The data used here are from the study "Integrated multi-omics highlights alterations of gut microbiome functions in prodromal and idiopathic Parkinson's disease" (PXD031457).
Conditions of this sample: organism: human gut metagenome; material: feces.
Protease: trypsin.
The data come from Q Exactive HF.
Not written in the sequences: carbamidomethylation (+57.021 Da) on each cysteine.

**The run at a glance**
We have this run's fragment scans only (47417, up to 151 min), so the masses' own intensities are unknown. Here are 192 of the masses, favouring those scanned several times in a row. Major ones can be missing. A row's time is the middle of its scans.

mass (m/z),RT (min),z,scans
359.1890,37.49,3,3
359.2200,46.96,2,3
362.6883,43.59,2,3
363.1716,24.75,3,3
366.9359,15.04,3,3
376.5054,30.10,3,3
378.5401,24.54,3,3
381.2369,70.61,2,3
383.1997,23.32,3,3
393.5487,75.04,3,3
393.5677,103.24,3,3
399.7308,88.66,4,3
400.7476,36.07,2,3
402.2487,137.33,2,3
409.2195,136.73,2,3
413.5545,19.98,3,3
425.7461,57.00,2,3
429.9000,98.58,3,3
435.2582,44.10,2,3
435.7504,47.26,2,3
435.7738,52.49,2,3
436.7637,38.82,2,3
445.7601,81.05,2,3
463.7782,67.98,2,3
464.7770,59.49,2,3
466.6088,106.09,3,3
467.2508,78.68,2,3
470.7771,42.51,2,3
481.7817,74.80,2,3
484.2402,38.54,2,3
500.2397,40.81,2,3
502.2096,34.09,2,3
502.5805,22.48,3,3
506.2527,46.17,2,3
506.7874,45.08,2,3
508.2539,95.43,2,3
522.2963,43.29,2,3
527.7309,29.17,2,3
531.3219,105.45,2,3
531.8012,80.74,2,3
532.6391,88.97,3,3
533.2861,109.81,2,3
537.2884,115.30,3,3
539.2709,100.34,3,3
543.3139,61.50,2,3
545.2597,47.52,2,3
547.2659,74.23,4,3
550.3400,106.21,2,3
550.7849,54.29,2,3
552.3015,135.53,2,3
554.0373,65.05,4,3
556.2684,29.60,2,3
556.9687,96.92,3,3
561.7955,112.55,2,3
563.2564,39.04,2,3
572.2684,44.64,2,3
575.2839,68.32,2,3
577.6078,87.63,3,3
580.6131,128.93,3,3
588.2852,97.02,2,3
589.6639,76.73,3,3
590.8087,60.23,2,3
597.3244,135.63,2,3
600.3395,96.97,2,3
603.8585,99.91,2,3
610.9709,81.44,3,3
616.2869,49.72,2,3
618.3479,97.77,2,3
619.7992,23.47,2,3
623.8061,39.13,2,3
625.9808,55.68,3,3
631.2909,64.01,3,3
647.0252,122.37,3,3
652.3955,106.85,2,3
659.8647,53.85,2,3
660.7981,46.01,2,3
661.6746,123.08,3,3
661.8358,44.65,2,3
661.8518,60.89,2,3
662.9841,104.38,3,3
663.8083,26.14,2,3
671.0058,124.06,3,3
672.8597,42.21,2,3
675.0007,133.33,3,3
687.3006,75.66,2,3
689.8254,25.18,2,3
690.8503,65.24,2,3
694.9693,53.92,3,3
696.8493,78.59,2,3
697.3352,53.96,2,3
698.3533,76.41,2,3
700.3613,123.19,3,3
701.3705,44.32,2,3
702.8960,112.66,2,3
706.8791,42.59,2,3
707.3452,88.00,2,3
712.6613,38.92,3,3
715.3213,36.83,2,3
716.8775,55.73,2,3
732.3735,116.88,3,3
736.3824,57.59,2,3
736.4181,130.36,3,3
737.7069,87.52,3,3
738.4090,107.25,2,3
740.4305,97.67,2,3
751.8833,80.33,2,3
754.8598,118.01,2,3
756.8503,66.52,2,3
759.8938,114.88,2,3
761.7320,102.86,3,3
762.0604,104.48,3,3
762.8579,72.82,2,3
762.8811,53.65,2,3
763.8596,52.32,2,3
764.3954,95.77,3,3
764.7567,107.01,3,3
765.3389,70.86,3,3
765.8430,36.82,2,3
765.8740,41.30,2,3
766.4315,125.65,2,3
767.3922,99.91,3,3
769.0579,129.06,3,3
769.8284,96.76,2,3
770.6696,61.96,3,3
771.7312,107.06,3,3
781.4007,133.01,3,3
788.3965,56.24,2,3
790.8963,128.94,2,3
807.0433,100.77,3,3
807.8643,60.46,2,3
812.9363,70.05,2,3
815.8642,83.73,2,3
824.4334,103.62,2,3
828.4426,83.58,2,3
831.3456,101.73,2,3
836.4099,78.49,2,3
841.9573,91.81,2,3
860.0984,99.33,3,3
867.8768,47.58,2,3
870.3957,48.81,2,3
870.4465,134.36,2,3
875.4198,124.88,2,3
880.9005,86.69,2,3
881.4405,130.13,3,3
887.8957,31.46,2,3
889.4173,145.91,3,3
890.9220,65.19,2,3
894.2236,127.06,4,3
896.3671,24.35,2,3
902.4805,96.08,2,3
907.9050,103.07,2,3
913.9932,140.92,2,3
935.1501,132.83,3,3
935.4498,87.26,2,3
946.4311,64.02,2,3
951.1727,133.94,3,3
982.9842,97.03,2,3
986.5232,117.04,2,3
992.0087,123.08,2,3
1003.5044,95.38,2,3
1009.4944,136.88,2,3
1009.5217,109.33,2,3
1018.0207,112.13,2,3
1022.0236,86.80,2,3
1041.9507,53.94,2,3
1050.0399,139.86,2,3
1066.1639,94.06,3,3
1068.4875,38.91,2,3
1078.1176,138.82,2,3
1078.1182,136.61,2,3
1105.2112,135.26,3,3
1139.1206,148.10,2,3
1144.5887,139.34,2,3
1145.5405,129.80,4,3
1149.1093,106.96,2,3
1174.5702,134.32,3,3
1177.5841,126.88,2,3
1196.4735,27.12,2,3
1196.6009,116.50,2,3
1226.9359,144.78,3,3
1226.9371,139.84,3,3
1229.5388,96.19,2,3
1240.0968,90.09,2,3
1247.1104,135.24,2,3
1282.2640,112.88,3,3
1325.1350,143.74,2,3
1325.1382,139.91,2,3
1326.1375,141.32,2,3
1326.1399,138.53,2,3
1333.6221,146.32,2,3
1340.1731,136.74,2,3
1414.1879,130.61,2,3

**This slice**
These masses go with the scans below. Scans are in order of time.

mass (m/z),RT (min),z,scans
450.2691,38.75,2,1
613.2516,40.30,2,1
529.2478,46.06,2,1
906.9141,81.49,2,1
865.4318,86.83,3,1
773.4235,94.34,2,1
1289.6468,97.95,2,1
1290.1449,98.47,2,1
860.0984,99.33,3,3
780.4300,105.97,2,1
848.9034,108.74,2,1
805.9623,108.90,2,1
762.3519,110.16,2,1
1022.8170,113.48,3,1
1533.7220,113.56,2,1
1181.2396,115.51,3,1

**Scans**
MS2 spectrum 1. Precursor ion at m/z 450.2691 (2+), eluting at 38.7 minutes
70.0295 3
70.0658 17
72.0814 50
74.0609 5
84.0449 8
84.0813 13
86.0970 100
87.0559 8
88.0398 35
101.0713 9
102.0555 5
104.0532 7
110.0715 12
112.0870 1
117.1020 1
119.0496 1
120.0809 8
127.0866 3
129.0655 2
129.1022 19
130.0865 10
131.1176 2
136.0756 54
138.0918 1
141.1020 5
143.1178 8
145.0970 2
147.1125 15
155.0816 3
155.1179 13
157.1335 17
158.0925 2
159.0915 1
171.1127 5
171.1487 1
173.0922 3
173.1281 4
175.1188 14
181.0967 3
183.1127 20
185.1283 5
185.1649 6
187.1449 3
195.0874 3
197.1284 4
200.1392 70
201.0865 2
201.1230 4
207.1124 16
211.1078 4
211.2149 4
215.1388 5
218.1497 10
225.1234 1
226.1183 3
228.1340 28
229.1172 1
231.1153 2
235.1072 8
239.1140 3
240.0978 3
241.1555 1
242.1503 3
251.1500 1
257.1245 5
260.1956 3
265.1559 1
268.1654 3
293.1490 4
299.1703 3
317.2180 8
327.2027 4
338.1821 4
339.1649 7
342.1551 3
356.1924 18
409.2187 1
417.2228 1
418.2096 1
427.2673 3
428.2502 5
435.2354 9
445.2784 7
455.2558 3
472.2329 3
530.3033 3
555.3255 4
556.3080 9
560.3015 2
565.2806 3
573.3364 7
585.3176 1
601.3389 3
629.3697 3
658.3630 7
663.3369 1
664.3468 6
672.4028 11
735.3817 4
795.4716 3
Assigned peaks: y1 = 147.1125, y2 = 218.1497, y3 = 317.2180, y4 = 445.2784, y5 = 573.3364, y6 = 672.4028, b2 = 228.1340, b3 = 327.2027, b4 = 455.2558, y1-H2O = 129.1022, y1-NH3 = 130.0865, y2-NH3 = 201.1230, y4-H2O = 427.2673, y4-NH3 = 428.2502, y5-NH3 = 556.3080, b2-NH3 = 211.1078, a1 = 87.0559, a2 = 200.1392, VA-CO internal = 143.1178, VA internal = 171.1127, QQ internal = 257.1245, QVA internal = 299.1703, VQQ internal = 356.1924, imm. V = 72.0814, imm. Q-NH3 = 84.0449, imm. K-NH3 = 84.0813, imm. L/I = 86.0970, imm. Q = 101.0713
Potential peptides: {"NLVQQVAK": 0.90}

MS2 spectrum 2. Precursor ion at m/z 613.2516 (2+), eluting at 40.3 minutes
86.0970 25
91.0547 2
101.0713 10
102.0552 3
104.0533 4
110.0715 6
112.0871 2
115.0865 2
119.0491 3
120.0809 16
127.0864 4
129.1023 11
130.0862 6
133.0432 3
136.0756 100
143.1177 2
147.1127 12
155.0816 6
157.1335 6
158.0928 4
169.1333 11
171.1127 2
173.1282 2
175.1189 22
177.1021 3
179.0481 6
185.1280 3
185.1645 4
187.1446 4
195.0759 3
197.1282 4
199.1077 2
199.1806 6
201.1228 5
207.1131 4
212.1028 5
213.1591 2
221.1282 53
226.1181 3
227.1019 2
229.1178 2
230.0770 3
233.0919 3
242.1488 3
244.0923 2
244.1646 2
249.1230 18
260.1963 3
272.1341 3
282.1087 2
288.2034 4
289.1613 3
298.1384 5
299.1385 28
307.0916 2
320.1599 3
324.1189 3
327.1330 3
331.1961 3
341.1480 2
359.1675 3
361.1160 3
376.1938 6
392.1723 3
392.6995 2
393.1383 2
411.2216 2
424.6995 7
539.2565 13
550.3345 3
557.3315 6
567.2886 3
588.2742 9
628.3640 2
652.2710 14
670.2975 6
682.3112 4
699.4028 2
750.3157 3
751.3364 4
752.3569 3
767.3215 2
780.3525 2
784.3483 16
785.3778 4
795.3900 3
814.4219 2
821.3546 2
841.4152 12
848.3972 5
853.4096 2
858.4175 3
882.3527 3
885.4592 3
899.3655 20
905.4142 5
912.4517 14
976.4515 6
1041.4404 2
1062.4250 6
Assigned peaks: y1 = 175.1189, y2 = 289.1613, y3 = 376.1938, y4 = 539.2565, y5 = 670.2975, y7 = 899.3655, y8 = 1062.4250, b2 = 327.1330, y1-NH3 = 158.0928, y2-NH3 = 272.1341, y3-NH3 = 359.1675, a2 = 299.1385, DNM internal = 361.1160, YDN internal = 393.1383, imm. M = 104.0533, imm. R-NH3 = 112.0871, imm. Y = 136.0756
Potential peptides: {"YYDNMYSNR": 0.99}

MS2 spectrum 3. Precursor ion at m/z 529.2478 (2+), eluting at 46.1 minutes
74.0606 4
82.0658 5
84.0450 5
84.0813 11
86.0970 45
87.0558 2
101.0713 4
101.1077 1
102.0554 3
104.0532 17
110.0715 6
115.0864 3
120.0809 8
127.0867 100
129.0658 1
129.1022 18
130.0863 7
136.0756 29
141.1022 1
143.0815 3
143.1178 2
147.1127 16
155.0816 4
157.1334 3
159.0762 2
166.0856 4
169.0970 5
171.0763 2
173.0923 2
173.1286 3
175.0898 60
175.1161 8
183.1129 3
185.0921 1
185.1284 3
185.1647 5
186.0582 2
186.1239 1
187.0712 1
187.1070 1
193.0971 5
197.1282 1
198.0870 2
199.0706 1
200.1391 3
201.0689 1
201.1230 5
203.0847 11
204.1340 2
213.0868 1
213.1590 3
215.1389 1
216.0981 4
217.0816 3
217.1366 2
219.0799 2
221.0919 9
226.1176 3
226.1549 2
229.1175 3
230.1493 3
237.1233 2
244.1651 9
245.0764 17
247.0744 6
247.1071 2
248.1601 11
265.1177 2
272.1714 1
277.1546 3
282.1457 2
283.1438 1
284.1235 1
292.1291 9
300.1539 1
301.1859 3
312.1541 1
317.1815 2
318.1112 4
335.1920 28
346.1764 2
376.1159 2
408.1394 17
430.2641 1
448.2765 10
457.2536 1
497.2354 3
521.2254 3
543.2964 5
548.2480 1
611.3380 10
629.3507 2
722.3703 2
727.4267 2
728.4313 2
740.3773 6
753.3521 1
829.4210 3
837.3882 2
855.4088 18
Assigned peaks: y1 = 147.1127, y2 = 248.1601, y3 = 335.1920, y4 = 448.2765, y5 = 611.3380, y6 = 740.3773, y7 = 855.4088, b2 = 203.0847, b3 = 318.1112, y1-H2O = 129.1022, y1-NH3 = 130.0863, y2-H2O = 230.1493, y3-H2O = 317.1815, y4-H2O = 430.2641, y6-H2O = 722.3703, a2 = 175.0898, LS-CO internal = 173.1286, LS-H2O internal = 183.1129, LS internal = 201.1230, DE-CO internal = 217.0816, MD-CO internal = 219.0799, DE internal = 245.0764, MD internal = 247.0744, YL internal = 277.1546, MDE internal = 376.1159, DEY internal = 408.1394, DEYL internal = 521.2254, imm. T = 74.0606, imm. E-H2O = 84.0450, imm. K-NH3 = 84.0813, imm. L/I = 86.0970, imm. K = 101.1077, imm. E = 102.0554, imm. M = 104.0532, imm. Y = 136.0756
Potential peptides: {"AMDEYLSTK": 0.99}

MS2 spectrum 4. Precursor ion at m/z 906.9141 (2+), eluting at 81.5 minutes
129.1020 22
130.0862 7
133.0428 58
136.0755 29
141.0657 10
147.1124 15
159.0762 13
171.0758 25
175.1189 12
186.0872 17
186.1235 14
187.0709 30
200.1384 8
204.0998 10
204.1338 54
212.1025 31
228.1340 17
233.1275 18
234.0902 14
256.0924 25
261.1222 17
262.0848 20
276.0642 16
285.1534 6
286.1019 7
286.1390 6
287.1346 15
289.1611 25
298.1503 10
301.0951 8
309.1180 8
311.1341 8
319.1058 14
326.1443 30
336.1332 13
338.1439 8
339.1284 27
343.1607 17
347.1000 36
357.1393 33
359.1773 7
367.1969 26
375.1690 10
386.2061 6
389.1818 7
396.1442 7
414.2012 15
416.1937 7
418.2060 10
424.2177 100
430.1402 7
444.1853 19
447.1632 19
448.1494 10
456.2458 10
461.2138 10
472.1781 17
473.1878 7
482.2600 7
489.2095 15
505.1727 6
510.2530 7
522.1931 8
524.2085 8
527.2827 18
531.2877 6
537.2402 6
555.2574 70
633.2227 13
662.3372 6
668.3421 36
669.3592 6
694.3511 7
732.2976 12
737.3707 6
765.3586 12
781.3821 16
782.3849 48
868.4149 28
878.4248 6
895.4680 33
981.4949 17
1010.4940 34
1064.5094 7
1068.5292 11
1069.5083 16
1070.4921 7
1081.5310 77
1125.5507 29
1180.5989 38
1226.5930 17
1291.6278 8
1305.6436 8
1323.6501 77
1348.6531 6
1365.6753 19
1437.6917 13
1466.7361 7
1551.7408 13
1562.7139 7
Assigned peaks: y1 = 147.1124, y2 = 204.1338, y3 = 367.1969, y4 = 424.2177, y5 = 555.2574, y6 = 668.3421, y7 = 782.3849, y8 = 895.4680, y9 = 1010.4940, y10 = 1081.5310, y11 = 1180.5989, y13 = 1365.6753, y14 = 1466.7361, b2 = 187.0709, b3 = 347.1000, b4 = 448.1494, b5 = 505.1727, b6 = 633.2227, b7 = 732.2976, y1-H2O = 129.1020, y1-NH3 = 130.0862, y2-H2O = 186.1235, y7-NH3 = 765.3586, y10-NH3 = 1064.5094, y12-NH3 = 1291.6278, y13-NH3 = 1348.6531, b4-H2O = 430.1402, a2 = 159.0762, a3 = 319.1058, GQ internal = 186.0872, QV-CO internal = 200.1384, QV internal = 228.1340, CT-CO internal = 234.0902, CT internal = 262.0848, DC internal = 276.0642, GQV internal = 285.1534, VAD internal = 286.1390, TGQ internal = 287.1346, DIN internal = 343.1607, NLMG internal = 416.1937, CTGQ internal = 447.1632, DINL internal = 456.2458, imm. C(cam) = 133.0428, imm. Y = 136.0755
Potential peptides: {"ADCTGQVADINLMGYGK": 0.99}
Likely co-fragmented peptide: YPNNPTGSLSSYIENR (2+), giving y1 = 175.1189, b2 = 261.1222, y2 = 289.1611, y3 = 418.2060, b4 = 489.2095, y4 = 531.2877, y5 = 694.3511, y6 = 781.3821, y7 = 868.4149, y8 = 981.4949, y9 = 1068.5292, y10 = 1125.5507, y11 = 1226.5930, y12 = 1323.6501, y13 = 1437.6917, y14 = 1551.7408

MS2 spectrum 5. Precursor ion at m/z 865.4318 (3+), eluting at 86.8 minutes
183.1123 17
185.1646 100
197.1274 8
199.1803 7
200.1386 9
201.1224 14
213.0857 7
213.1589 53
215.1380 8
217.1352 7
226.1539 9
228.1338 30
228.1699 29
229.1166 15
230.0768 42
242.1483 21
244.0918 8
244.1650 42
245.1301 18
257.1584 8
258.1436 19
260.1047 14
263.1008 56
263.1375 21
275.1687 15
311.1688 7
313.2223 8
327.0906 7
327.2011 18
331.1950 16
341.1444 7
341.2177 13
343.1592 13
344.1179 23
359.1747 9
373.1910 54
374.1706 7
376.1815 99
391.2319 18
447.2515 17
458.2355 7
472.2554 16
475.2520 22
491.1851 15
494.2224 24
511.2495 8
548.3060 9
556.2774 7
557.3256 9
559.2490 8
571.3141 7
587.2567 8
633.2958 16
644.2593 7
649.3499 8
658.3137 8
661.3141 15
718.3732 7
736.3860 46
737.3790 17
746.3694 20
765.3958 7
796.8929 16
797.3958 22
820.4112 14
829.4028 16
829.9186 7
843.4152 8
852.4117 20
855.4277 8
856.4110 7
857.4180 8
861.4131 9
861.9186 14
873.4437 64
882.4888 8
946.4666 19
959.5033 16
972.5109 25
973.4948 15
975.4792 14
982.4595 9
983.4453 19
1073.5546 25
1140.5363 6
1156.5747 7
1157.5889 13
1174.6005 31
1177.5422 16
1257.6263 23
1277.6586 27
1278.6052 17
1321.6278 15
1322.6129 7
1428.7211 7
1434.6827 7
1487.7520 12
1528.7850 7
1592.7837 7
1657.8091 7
Assigned peaks: y2 = 275.1687, y4 = 447.2515, y5 = 548.3060, y6 = 649.3499, y7 = 736.3860, y9 = 972.5109, y10 = 1073.5546, y11 = 1174.6005, y12 = 1321.6278, y12++ = 661.3141, y14++ = 746.3694, y15 = 1592.7837, y15++ = 796.8929, y16++ = 861.4131, y18++ = 946.4666, b2 = 213.1589, b3 = 327.2011, b5 = 556.2774, b8 = 873.4437, y2-H2O = 257.1584, y2-NH3 = 258.1436, y7-H2O = 718.3732, y11-H2O = 1156.5747, y11-NH3 = 1157.5889, y14-H2O++ = 737.3790, y15-CH4SO = 1528.7850, y16-H2O++ = 852.4117, b8-H2O = 855.4277, b8-NH3 = 856.4110, a2 = 185.1646, LND internal = 343.1592, NDN internal = 344.1179, NDNF internal = 491.1851, y15++ isotope = 797.3958, y16++ isotope = 861.9186
Potential peptides: {"VLNDNFGIETGLM[+15.9949]TTVHSTTATQK": 0.99}

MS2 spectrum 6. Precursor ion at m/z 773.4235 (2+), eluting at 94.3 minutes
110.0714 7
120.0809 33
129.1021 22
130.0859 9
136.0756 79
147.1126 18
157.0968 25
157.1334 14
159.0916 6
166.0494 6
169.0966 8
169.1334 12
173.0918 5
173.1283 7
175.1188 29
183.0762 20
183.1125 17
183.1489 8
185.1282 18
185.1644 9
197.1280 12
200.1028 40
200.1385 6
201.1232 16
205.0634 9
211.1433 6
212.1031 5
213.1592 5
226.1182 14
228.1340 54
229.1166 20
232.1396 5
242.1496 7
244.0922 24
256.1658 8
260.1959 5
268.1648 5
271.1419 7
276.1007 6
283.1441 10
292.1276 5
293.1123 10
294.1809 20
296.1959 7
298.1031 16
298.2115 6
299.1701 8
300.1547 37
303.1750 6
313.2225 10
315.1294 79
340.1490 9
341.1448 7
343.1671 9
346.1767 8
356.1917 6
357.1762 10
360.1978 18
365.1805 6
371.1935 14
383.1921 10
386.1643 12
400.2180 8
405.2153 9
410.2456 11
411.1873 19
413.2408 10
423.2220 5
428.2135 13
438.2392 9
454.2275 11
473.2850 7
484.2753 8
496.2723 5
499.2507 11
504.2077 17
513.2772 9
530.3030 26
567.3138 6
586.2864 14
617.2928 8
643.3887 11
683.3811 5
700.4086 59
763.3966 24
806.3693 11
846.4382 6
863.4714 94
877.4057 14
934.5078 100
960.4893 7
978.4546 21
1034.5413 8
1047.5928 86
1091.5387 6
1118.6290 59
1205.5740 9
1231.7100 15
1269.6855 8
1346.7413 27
Assigned peaks: y1 = 175.1188, y3 = 303.1750, y4 = 360.1978, y5 = 473.2850, y6 = 530.3030, y7 = 643.3887, y8 = 700.4086, y9 = 863.4714, y10 = 934.5078, y11 = 1047.5928, y12 = 1118.6290, y13 = 1231.7100, y14 = 1346.7413, b2 = 200.1028, b3 = 315.1294, b4 = 428.2135, b5 = 499.2507, b8 = 846.4382, y6-NH3 = 513.2772, b2-NH3 = 183.0762, b3-NH3 = 298.1031, b4-NH3 = 411.1873, a4 = 400.2180, LA-CO internal = 157.1334, LA internal = 185.1282, DL-CO internal = 201.1232, GLG internal = 228.1340, DL internal = 229.1166, QD internal = 244.0922, ALA internal = 256.1658, AYG internal = 292.1276, LAL internal = 298.2115, IGGA internal = 299.1701, DLA internal = 300.1547, QDL internal = 357.1762, LAYG internal = 405.2153, DLAL internal = 413.2408, imm. Y = 136.0756
Potential peptides: {"AQDLALAYGLGIGGAR": 0.99}

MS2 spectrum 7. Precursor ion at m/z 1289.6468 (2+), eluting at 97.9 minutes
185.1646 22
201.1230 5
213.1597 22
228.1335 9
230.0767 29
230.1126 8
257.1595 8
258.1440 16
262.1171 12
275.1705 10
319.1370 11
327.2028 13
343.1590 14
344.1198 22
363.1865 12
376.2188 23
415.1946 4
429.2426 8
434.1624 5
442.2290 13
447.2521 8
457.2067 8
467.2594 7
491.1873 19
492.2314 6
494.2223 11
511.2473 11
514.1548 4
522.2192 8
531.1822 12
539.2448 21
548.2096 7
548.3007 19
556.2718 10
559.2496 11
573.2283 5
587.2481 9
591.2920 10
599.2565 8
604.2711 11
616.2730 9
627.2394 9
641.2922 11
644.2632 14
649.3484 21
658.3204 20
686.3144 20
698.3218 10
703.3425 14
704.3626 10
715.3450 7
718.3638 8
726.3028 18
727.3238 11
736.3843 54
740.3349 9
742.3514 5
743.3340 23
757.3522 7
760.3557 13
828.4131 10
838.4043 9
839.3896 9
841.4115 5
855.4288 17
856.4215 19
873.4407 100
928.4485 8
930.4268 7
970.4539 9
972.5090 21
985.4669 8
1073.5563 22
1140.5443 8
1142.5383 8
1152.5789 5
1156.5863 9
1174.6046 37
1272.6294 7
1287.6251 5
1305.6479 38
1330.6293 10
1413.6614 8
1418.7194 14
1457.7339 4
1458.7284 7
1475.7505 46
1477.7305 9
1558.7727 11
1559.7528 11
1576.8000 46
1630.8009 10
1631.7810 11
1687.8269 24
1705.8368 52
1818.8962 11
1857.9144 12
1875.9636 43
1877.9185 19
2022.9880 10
Compared with scan 5, this peptide measures about 15.99 Da lighter. Shared peaks include that scan's y2, y4, y5, y6, y7, y9, y10 and y11. Moved by the same mass: scan 5's y12 to 1305.6479, y15 to 1576.8000.
Assigned peaks: y2 = 275.1705, y3 = 376.2188, y4 = 447.2521, y5 = 548.3007, y6 = 649.3484, y7 = 736.3843, y9 = 972.5090, y10 = 1073.5563, y11 = 1174.6046, y12 = 1305.6479, y13 = 1418.7194, y14 = 1475.7505, y15 = 1576.8000, y17 = 1818.8962, y18 = 1875.9636, y19 = 2022.9880, b2 = 213.1597, b3 = 327.2028, b4 = 442.2290, b5 = 556.2718, b6 = 703.3425, b7 = 760.3557, b8 = 873.4407, b16 = 1705.8368, b22++ = 1152.5789, y2-H2O = 257.1595, y2-NH3 = 258.1440, y4-H2O = 429.2426, y7-H2O = 718.3638, y11-H2O = 1156.5863, y12-H2O = 1287.6251, y14-H2O = 1457.7339, y14-NH3 = 1458.7284, y15-H2O = 1558.7727, y15-NH3 = 1559.7528, y18-H2O = 1857.9144, b5-NH3 = 539.2448, b6-NH3 = 686.3144, b7-H2O = 742.3514, b7-NH3 = 743.3340, b8-H2O = 855.4288, b8-NH3 = 856.4215, b9-NH3 = 985.4669, b11-H2O = 1142.5383, b16-H2O = 1687.8269, a2 = 185.1646, TV internal = 201.1230, LN internal = 228.1335, ND internal = 230.0767, TQ internal = 230.1126, NF internal = 262.1171, NFG internal = 319.1370, LND internal = 343.1590, NDN internal = 344.1198, LNDN internal = 457.2067, NDNF internal = 491.1873
Potential peptides: {"VLNDNFGIETGLMTTVHSTTATQK": 0.99}

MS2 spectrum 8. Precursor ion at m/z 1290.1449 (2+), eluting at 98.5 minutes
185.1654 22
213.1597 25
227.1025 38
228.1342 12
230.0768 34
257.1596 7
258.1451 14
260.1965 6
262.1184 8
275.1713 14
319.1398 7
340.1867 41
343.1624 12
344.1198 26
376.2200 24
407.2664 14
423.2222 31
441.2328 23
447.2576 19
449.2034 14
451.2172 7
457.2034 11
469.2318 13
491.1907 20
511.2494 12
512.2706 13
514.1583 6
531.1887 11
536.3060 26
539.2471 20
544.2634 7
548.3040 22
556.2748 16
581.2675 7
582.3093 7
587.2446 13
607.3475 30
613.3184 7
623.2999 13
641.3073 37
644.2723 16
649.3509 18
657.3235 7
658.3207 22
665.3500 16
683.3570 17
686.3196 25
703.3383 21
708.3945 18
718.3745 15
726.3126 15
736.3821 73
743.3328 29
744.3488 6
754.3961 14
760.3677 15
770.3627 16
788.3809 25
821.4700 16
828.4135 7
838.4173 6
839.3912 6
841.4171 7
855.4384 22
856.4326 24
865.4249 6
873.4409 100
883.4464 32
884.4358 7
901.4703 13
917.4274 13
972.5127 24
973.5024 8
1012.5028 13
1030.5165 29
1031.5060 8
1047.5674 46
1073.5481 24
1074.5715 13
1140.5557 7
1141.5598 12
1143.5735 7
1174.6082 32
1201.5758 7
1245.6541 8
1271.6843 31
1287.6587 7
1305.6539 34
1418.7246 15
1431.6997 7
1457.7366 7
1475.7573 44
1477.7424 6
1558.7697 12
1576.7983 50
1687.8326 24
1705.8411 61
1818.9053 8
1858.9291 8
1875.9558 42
Assigned peaks: y2 = 275.1713, y3 = 376.2200, y4 = 447.2576, y5 = 548.3040, y6 = 649.3509, y7 = 736.3821, y9 = 972.5127, y10 = 1073.5481, y11 = 1174.6082, y12 = 1305.6539, y13 = 1418.7246, y14 = 1475.7573, y15 = 1576.7983, y17 = 1818.9053, y18 = 1875.9558, b2 = 213.1597, b5 = 556.2748, b6 = 703.3383, b7 = 760.3677, b8 = 873.4409, b16 = 1705.8411, y2-H2O = 257.1596, y2-NH3 = 258.1451, y7-H2O = 718.3745, y12-H2O = 1287.6587, y14-H2O = 1457.7366, y15-H2O = 1558.7697, y17-NH3++ = 901.4703, y18-NH3 = 1858.9291, b5-NH3 = 539.2471, b6-NH3 = 686.3196, b7-NH3 = 743.3328, b8-H2O = 855.4384, b8-NH3 = 856.4326, b16-H2O = 1687.8326, b22-H2O++ = 1143.5735, a2 = 185.1654, LN internal = 228.1342, ND internal = 230.0768, NF internal = 262.1184, NFG internal = 319.1398, LND internal = 343.1624, NDN internal = 344.1198, LNDN internal = 457.2034, NDNF internal = 491.1907
Potential peptides: {"VLNDNFGIETGLMTTVHSTTATQK with an M+1 precursor": 0.99}

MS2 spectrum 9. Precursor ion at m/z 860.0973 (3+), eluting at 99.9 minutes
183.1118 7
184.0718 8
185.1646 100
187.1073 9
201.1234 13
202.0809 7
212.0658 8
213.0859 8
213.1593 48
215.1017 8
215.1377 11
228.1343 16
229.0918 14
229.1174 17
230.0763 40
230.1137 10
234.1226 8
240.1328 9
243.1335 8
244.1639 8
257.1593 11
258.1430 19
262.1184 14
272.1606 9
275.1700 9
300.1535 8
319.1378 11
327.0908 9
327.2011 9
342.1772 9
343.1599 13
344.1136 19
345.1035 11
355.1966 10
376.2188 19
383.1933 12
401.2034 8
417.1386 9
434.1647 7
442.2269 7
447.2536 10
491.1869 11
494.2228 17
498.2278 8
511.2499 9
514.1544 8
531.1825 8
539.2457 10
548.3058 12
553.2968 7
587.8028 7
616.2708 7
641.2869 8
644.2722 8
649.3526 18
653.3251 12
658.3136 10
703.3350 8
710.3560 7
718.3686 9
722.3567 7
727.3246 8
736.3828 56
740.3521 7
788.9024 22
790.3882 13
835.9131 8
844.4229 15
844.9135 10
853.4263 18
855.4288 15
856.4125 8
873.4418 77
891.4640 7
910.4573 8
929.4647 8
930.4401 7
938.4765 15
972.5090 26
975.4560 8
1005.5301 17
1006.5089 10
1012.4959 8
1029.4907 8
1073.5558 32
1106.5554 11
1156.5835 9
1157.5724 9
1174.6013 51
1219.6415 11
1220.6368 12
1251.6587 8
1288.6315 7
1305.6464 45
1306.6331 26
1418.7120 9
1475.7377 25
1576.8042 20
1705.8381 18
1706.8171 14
Same neutral mass as scan 7, in a different charge state, but 2 min later. Shared peaks include that scan's y7, y9, y10, y11, y12, y13, y14 and y15.
Assigned peaks: y2 = 275.1700, y3 = 376.2188, y4 = 447.2536, y5 = 548.3058, y6 = 649.3526, y7 = 736.3828, y9 = 972.5090, y10 = 1073.5558, y11 = 1174.6013, y11++ = 587.8028, y12 = 1305.6464, y12++ = 653.3251, y13 = 1418.7120, y14 = 1475.7377, y15 = 1576.8042, y15++ = 788.9024, y16++ = 853.4263, y18++ = 938.4765, b2 = 213.1593, b3 = 327.2011, b4 = 442.2269, b6 = 703.3350, b8 = 873.4418, b16 = 1705.8381, y2-H2O = 257.1593, y2-NH3 = 258.1430, y7-H2O = 718.3686, y11-H2O = 1156.5835, y11-NH3 = 1157.5724, y12-NH3 = 1288.6315, y16-H2O++ = 844.4229, y16-NH3++ = 844.9135, y18-H2O++ = 929.4647, b5-NH3 = 539.2457, b8-H2O = 855.4288, b8-NH3 = 856.4125, a2 = 185.1646, TV-H2O internal = 183.1118, TV internal = 201.1234, ND-CO internal = 202.0809, IE-CO internal = 215.1377, LN internal = 228.1343, ND internal = 230.0763, TQ internal = 230.1137, NF-CO internal = 234.1226, IE internal = 243.1335, NF internal = 262.1184, TGL internal = 272.1606, GIE internal = 300.1535, NFG internal = 319.1378, LND internal = 343.1599, GIET internal = 401.2034, DNFG internal = 434.1647, NDNF internal = 491.1869
Potential peptides: {"VLNDNFGIETGLMTTVHSTTATQK": 0.99}

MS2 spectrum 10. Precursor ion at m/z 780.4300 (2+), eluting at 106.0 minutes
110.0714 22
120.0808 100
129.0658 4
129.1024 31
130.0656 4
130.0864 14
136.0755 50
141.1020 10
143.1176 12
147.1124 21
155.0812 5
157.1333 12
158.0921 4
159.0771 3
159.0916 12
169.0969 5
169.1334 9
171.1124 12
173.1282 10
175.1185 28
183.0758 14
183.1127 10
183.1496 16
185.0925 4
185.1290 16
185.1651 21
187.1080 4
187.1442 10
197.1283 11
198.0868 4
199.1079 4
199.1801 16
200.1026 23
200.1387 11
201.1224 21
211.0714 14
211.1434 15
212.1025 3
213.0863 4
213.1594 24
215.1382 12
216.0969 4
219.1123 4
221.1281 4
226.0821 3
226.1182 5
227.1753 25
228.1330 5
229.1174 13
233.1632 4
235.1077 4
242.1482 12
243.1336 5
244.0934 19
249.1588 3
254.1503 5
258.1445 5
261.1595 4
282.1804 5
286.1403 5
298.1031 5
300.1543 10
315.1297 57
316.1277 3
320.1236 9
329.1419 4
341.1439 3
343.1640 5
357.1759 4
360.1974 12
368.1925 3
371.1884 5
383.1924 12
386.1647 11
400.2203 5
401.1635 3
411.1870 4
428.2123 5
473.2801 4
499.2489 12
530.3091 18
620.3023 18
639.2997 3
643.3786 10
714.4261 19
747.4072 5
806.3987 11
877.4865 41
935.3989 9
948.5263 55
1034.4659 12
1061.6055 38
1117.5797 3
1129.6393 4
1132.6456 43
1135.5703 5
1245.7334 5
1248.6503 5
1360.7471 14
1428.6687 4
Assigned peaks: none made
Potential peptides: not identified

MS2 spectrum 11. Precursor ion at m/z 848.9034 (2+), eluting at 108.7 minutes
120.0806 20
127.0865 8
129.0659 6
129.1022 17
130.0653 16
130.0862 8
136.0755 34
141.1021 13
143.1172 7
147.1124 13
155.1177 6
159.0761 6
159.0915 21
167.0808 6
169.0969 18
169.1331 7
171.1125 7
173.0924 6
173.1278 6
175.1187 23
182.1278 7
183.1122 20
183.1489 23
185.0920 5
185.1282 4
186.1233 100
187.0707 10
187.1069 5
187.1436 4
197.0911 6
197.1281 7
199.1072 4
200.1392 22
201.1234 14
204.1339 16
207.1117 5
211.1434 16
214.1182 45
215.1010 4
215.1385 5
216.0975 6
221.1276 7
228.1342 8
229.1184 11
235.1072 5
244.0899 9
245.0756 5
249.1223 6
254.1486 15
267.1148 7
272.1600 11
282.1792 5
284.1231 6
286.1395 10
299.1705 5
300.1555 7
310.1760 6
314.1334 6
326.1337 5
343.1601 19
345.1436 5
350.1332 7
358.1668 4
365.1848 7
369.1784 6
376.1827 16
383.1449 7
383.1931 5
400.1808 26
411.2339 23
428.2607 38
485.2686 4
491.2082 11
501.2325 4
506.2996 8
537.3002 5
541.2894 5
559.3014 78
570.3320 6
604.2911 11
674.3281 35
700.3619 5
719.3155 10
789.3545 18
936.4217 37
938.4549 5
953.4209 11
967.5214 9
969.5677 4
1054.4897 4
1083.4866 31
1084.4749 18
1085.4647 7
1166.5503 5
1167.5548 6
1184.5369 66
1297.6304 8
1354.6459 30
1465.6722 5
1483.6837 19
Assigned peaks: y1 = 175.1187, y4 = 428.2607, y5 = 559.3014, y6 = 674.3281, y7 = 789.3545, y8 = 936.4217, y9 = 1083.4866, y10 = 1184.5369, y11 = 1297.6304, y12 = 1354.6459, y13 = 1483.6837, b2 = 214.1182, b3 = 343.1601, b4 = 400.1808, y4-NH3 = 411.2339, y13-H2O = 1465.6722, b2-NH3 = 197.0911, b3-NH3 = 326.1337, a2 = 186.1233, GI-CO internal = 143.1172, EG-CO internal = 159.0761, GI internal = 171.1125, EG internal = 187.0707, IT-CO internal = 187.1436, IT-H2O internal = 197.1281, VE-CO internal = 201.1234, IT internal = 215.1385, TF-CO internal = 221.1276, VE internal = 229.1184, TF internal = 249.1223, PGV internal = 254.1486, GIT internal = 272.1600, VEG internal = 286.1395, EGI internal = 300.1555, imm. F = 120.0806
Potential peptides: {"NVEGITFFDDMPGVR": 0.99}

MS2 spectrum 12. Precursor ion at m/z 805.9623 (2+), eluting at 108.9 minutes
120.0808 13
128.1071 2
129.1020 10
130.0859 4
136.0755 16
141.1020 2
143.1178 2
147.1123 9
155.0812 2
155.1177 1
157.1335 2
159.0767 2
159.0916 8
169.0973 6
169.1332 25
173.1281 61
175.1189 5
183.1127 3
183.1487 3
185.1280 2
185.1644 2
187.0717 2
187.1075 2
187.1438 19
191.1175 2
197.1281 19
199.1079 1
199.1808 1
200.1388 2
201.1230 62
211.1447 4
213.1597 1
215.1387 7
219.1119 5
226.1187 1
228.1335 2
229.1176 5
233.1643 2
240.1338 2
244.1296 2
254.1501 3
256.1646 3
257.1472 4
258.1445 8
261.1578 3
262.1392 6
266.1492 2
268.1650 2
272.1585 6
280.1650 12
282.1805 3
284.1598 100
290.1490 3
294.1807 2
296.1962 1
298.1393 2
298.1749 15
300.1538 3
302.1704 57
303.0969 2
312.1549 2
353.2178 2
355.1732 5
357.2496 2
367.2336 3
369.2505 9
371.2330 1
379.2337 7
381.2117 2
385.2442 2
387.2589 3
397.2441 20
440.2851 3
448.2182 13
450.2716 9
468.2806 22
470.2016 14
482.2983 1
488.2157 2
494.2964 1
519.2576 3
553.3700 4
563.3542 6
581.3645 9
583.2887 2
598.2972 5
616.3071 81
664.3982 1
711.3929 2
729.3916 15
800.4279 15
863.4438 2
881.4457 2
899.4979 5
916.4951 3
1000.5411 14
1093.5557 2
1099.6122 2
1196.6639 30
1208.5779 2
Assigned peaks: y1 = 147.1123, y2 = 262.1392, y3 = 448.2182, y4 = 519.2576, y5 = 616.3071, y6 = 729.3916, y7 = 800.4279, y8 = 899.4979, y9 = 1000.5411, y10 = 1099.6122, y11 = 1196.6639, b2 = 201.1230, b3 = 302.1704, y1-H2O = 129.1020, y1-NH3 = 130.0859, y2-H2O = 244.1296, y5-H2O = 598.2972, b2-H2O = 183.1127, b3-H2O = 284.1598, b4-H2O = 397.2441, b5-H2O = 494.2964, a2 = 173.1281, PA-CO internal = 141.1020, AL-CO internal = 157.1335, PA internal = 169.0973, PV-CO internal = 169.1332, IP-CO internal = 183.1487, AL internal = 185.1280, TI-CO internal = 187.1438, PV internal = 197.1281, IP internal = 211.1447, TI internal = 215.1387, TVA-H2O internal = 254.1501, TVA internal = 272.1585, PVT-H2O internal = 280.1650, ALP internal = 282.1805, PVT internal = 298.1749, ALPA internal = 353.2178, PAW internal = 355.1732, TVAL internal = 385.2442, PVTVA internal = 468.2806, PAWD internal = 470.2016, PVTVAL internal = 581.3645, imm. W = 159.0916
Potential peptides: {"TVTIPVTVALPAWDK": 0.99}

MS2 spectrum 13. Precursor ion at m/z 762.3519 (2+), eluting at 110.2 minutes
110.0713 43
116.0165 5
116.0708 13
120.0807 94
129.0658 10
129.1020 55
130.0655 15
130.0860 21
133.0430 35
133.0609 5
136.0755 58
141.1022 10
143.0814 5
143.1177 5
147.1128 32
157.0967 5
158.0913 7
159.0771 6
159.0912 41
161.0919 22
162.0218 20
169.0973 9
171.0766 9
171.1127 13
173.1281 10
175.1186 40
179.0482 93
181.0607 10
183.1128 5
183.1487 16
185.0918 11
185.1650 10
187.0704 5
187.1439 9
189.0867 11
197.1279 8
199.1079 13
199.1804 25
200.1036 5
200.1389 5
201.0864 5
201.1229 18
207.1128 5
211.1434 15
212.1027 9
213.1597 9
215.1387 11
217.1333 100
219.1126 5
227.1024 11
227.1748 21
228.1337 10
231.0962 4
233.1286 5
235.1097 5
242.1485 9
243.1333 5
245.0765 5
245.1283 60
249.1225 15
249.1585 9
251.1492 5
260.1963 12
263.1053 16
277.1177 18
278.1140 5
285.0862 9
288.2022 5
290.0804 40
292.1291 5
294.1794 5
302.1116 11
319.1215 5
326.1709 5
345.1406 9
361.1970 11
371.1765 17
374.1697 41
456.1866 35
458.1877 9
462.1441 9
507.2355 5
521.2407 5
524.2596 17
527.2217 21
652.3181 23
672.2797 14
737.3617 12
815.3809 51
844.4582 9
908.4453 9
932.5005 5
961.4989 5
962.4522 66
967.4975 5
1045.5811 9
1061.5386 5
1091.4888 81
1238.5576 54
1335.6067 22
Assigned peaks: none made
Potential peptides: unassigned

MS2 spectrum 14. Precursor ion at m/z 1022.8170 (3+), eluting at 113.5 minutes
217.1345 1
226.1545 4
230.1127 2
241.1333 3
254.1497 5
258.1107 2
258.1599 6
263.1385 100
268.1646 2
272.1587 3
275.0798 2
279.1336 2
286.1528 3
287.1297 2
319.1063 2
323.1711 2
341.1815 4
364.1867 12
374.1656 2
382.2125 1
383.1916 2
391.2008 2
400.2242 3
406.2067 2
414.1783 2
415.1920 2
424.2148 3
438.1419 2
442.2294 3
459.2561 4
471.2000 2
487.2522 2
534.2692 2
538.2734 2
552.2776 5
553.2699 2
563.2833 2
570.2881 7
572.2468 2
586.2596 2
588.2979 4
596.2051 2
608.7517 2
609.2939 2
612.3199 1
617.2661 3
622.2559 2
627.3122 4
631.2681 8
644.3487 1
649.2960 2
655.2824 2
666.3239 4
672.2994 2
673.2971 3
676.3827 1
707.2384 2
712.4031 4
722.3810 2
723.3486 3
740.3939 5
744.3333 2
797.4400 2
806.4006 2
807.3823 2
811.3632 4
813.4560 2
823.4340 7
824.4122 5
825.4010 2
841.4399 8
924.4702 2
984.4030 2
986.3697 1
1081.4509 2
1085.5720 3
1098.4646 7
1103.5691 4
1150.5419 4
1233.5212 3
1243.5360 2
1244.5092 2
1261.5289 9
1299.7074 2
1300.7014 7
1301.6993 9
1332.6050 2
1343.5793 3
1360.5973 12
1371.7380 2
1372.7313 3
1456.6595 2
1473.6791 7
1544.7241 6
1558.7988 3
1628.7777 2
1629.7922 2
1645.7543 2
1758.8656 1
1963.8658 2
Assigned peaks: y2 = 263.1385, y3 = 364.1867, y11 = 1103.5691, b3 = 391.2008, b5 = 666.3239, b6 = 723.3486, b9 = 1098.4646, b10 = 1261.5289, b10++ = 631.2681, b11 = 1360.5973, b12 = 1473.6791, b13 = 1544.7241, b14 = 1645.7543, b17 = 1963.8658, y4-H2O = 459.2561, b2-H2O = 258.1599, b5-NH3 = 649.2960, b10-NH3 = 1244.5092, b11-NH3 = 1343.5793, b12-NH3 = 1456.6595, a11 = 1332.6050, TQ internal = 230.1127, PGV internal = 254.1497, GLT internal = 272.1587, CN internal = 275.0798, GTC internal = 319.1063, PGVS internal = 341.1815, STQG internal = 374.1656, CPGV internal = 414.1783, CNY internal = 438.1419, PGVST internal = 442.2294, PGVSTQ internal = 570.2881
Potential peptides: {"KFDFQGTCNYVLATTGCPGVSTQGLTPF": 0.90}

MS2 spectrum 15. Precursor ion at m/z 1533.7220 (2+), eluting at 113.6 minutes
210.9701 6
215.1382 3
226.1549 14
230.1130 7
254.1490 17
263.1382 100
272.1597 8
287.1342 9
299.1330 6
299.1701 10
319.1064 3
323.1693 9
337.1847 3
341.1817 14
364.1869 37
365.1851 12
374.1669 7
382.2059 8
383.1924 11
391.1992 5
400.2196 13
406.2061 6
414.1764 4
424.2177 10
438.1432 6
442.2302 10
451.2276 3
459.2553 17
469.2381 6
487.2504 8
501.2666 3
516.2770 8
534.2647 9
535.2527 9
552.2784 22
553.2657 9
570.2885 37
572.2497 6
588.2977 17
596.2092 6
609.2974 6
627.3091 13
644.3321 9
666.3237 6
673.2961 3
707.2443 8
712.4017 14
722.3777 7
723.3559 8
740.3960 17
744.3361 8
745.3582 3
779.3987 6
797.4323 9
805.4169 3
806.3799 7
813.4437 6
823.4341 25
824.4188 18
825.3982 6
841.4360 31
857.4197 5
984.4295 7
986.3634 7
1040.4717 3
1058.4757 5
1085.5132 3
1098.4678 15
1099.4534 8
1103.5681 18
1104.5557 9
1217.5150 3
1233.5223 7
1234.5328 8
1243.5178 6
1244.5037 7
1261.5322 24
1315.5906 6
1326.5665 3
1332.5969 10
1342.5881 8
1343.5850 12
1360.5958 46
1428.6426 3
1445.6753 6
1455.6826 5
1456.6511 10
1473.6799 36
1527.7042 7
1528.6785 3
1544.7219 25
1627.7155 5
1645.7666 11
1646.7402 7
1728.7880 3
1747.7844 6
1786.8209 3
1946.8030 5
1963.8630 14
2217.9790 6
Same neutral mass as scan 14, at another charge and at about the same time. The peaks in common include that scan's b11, b12, b13, b14, b17, y2, y3 and y11.
Assigned peaks: y2 = 263.1382, y3 = 364.1869, y11 = 1103.5681, b3 = 391.1992, b5 = 666.3237, b6 = 723.3559, b8 = 984.4295, b9 = 1098.4678, b10 = 1261.5322, b11 = 1360.5958, b12 = 1473.6799, b13 = 1544.7219, b14 = 1645.7666, b17 = 1963.8630, y4-H2O = 459.2553, y5-H2O = 516.2770, y6-H2O = 644.3321, b3-NH3 = 374.1669, b7-H2O = 806.3799, b10-H2O = 1243.5178, b10-NH3 = 1244.5037, b11-H2O = 1342.5881, b11-NH3 = 1343.5850, b12-H2O = 1455.6826, b12-NH3 = 1456.6511, b13-NH3 = 1527.7042, b15-H2O = 1728.7880, b16-NH3 = 1786.8209, a11 = 1332.5969, LT internal = 215.1382, TQ internal = 230.1130, PGV internal = 254.1490, GLT internal = 272.1597, QGT internal = 287.1342, QGL internal = 299.1701, GTC internal = 319.1064, PGVS internal = 341.1817, TQGL internal = 400.2196, CNY internal = 438.1432, PGVST internal = 442.2302, PGVSTQ internal = 570.2885
Potential peptides: {"KFDFQGTCNYVLATTGCPGVSTQGLTPF": 0.90}

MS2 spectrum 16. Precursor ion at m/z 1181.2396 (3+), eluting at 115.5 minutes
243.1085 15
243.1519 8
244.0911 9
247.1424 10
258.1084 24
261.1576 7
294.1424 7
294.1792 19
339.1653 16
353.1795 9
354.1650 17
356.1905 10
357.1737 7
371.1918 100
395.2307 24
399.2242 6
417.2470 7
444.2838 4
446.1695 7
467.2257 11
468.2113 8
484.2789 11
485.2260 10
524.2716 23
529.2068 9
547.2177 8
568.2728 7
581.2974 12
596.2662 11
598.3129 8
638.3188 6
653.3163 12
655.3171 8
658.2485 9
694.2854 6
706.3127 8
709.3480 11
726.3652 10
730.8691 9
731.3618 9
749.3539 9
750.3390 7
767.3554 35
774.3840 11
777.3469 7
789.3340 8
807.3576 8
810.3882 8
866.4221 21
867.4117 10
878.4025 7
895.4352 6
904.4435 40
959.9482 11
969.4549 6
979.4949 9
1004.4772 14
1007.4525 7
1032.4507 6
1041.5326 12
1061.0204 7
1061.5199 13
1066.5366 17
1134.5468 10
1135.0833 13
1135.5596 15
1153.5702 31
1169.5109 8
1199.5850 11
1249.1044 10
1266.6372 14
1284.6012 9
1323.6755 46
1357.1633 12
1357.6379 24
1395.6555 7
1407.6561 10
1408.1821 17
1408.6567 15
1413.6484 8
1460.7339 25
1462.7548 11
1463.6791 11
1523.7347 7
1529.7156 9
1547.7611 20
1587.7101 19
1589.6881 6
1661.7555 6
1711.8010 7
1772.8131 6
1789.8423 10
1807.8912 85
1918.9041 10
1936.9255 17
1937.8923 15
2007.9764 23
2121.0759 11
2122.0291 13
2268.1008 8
Assigned peaks: y2 = 294.1792, y3 = 395.2307, y4 = 524.2716, y5 = 653.3163, y6 = 767.3554, y7 = 866.4221, y8 = 979.4949, y9 = 1066.5366, y10 = 1153.5702, y11 = 1266.6372, y12 = 1323.6755, y13 = 1460.7339, y13++ = 730.8691, y14 = 1547.7611, y14++ = 774.3840, y16 = 1807.8912, y16++ = 904.4435, y17 = 1936.9255, y18 = 2007.9764, y18++ = 1004.4772, y19 = 2121.0759, y19++ = 1061.0204, y20 = 2268.1008, y20++ = 1134.5468, y24++ = 1357.1633, y25++ = 1407.6561, b3 = 371.1918, b4 = 484.2789, b5 = 598.3129, b6 = 726.3652, y6-H2O = 749.3539, y6-NH3 = 750.3390, y10-H2O = 1135.5596, y16-H2O = 1789.8423, y16-H2O++ = 895.4352, y17-H2O = 1918.9041, y17-H2O++ = 959.9482, b3-H2O = 353.1795, b3-NH3 = 354.1650, b5-NH3 = 581.2974, b6-NH3 = 709.3480, b7-NH3 = 810.3882, b8-NH3 = 867.4117, NQ internal = 243.1085, NE internal = 244.0911, QE internal = 258.1084, FL internal = 261.1576, ELN-H2O internal = 339.1653, LNQ internal = 356.1905, ELN internal = 357.1737, GCVE internal = 446.1695, PYSHGL internal = 655.3171, y19++ isotope = 1061.5199
Potential peptides: {"LQELNQTGCVEFLAEPYSHGLSSLVNEETFK with an M+2 precursor": 0.99}

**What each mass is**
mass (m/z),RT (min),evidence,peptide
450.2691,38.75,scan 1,NLVQQVAK
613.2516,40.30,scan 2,YYDNMYSNR
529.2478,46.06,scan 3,AMDEYLSTK
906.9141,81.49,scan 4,ADCTGQVADINLMGYGK
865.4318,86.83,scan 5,VLNDNFGIETGLM[+15.9949]TTVHSTTATQK
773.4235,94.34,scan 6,AQDLALAYGLGIGGAR
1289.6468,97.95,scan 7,VLNDNFGIETGLMTTVHSTTATQK
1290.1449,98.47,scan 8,VLNDNFGIETGLMTTVHSTTATQK with an M+1 precursor
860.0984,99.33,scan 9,VLNDNFGIETGLMTTVHSTTATQK
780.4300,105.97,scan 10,unknown
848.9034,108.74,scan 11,NVEGITFFDDMPGVR
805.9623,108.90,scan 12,TVTIPVTVALPAWDK
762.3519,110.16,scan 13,unknown
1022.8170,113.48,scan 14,KFDFQGTCNYVLATTGCPGVSTQGLTPF
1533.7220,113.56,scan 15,KFDFQGTCNYVLATTGCPGVSTQGLTPF
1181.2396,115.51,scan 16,LQELNQTGCVEFLAEPYSHGLSSLVNEETFK with an M+2 precursor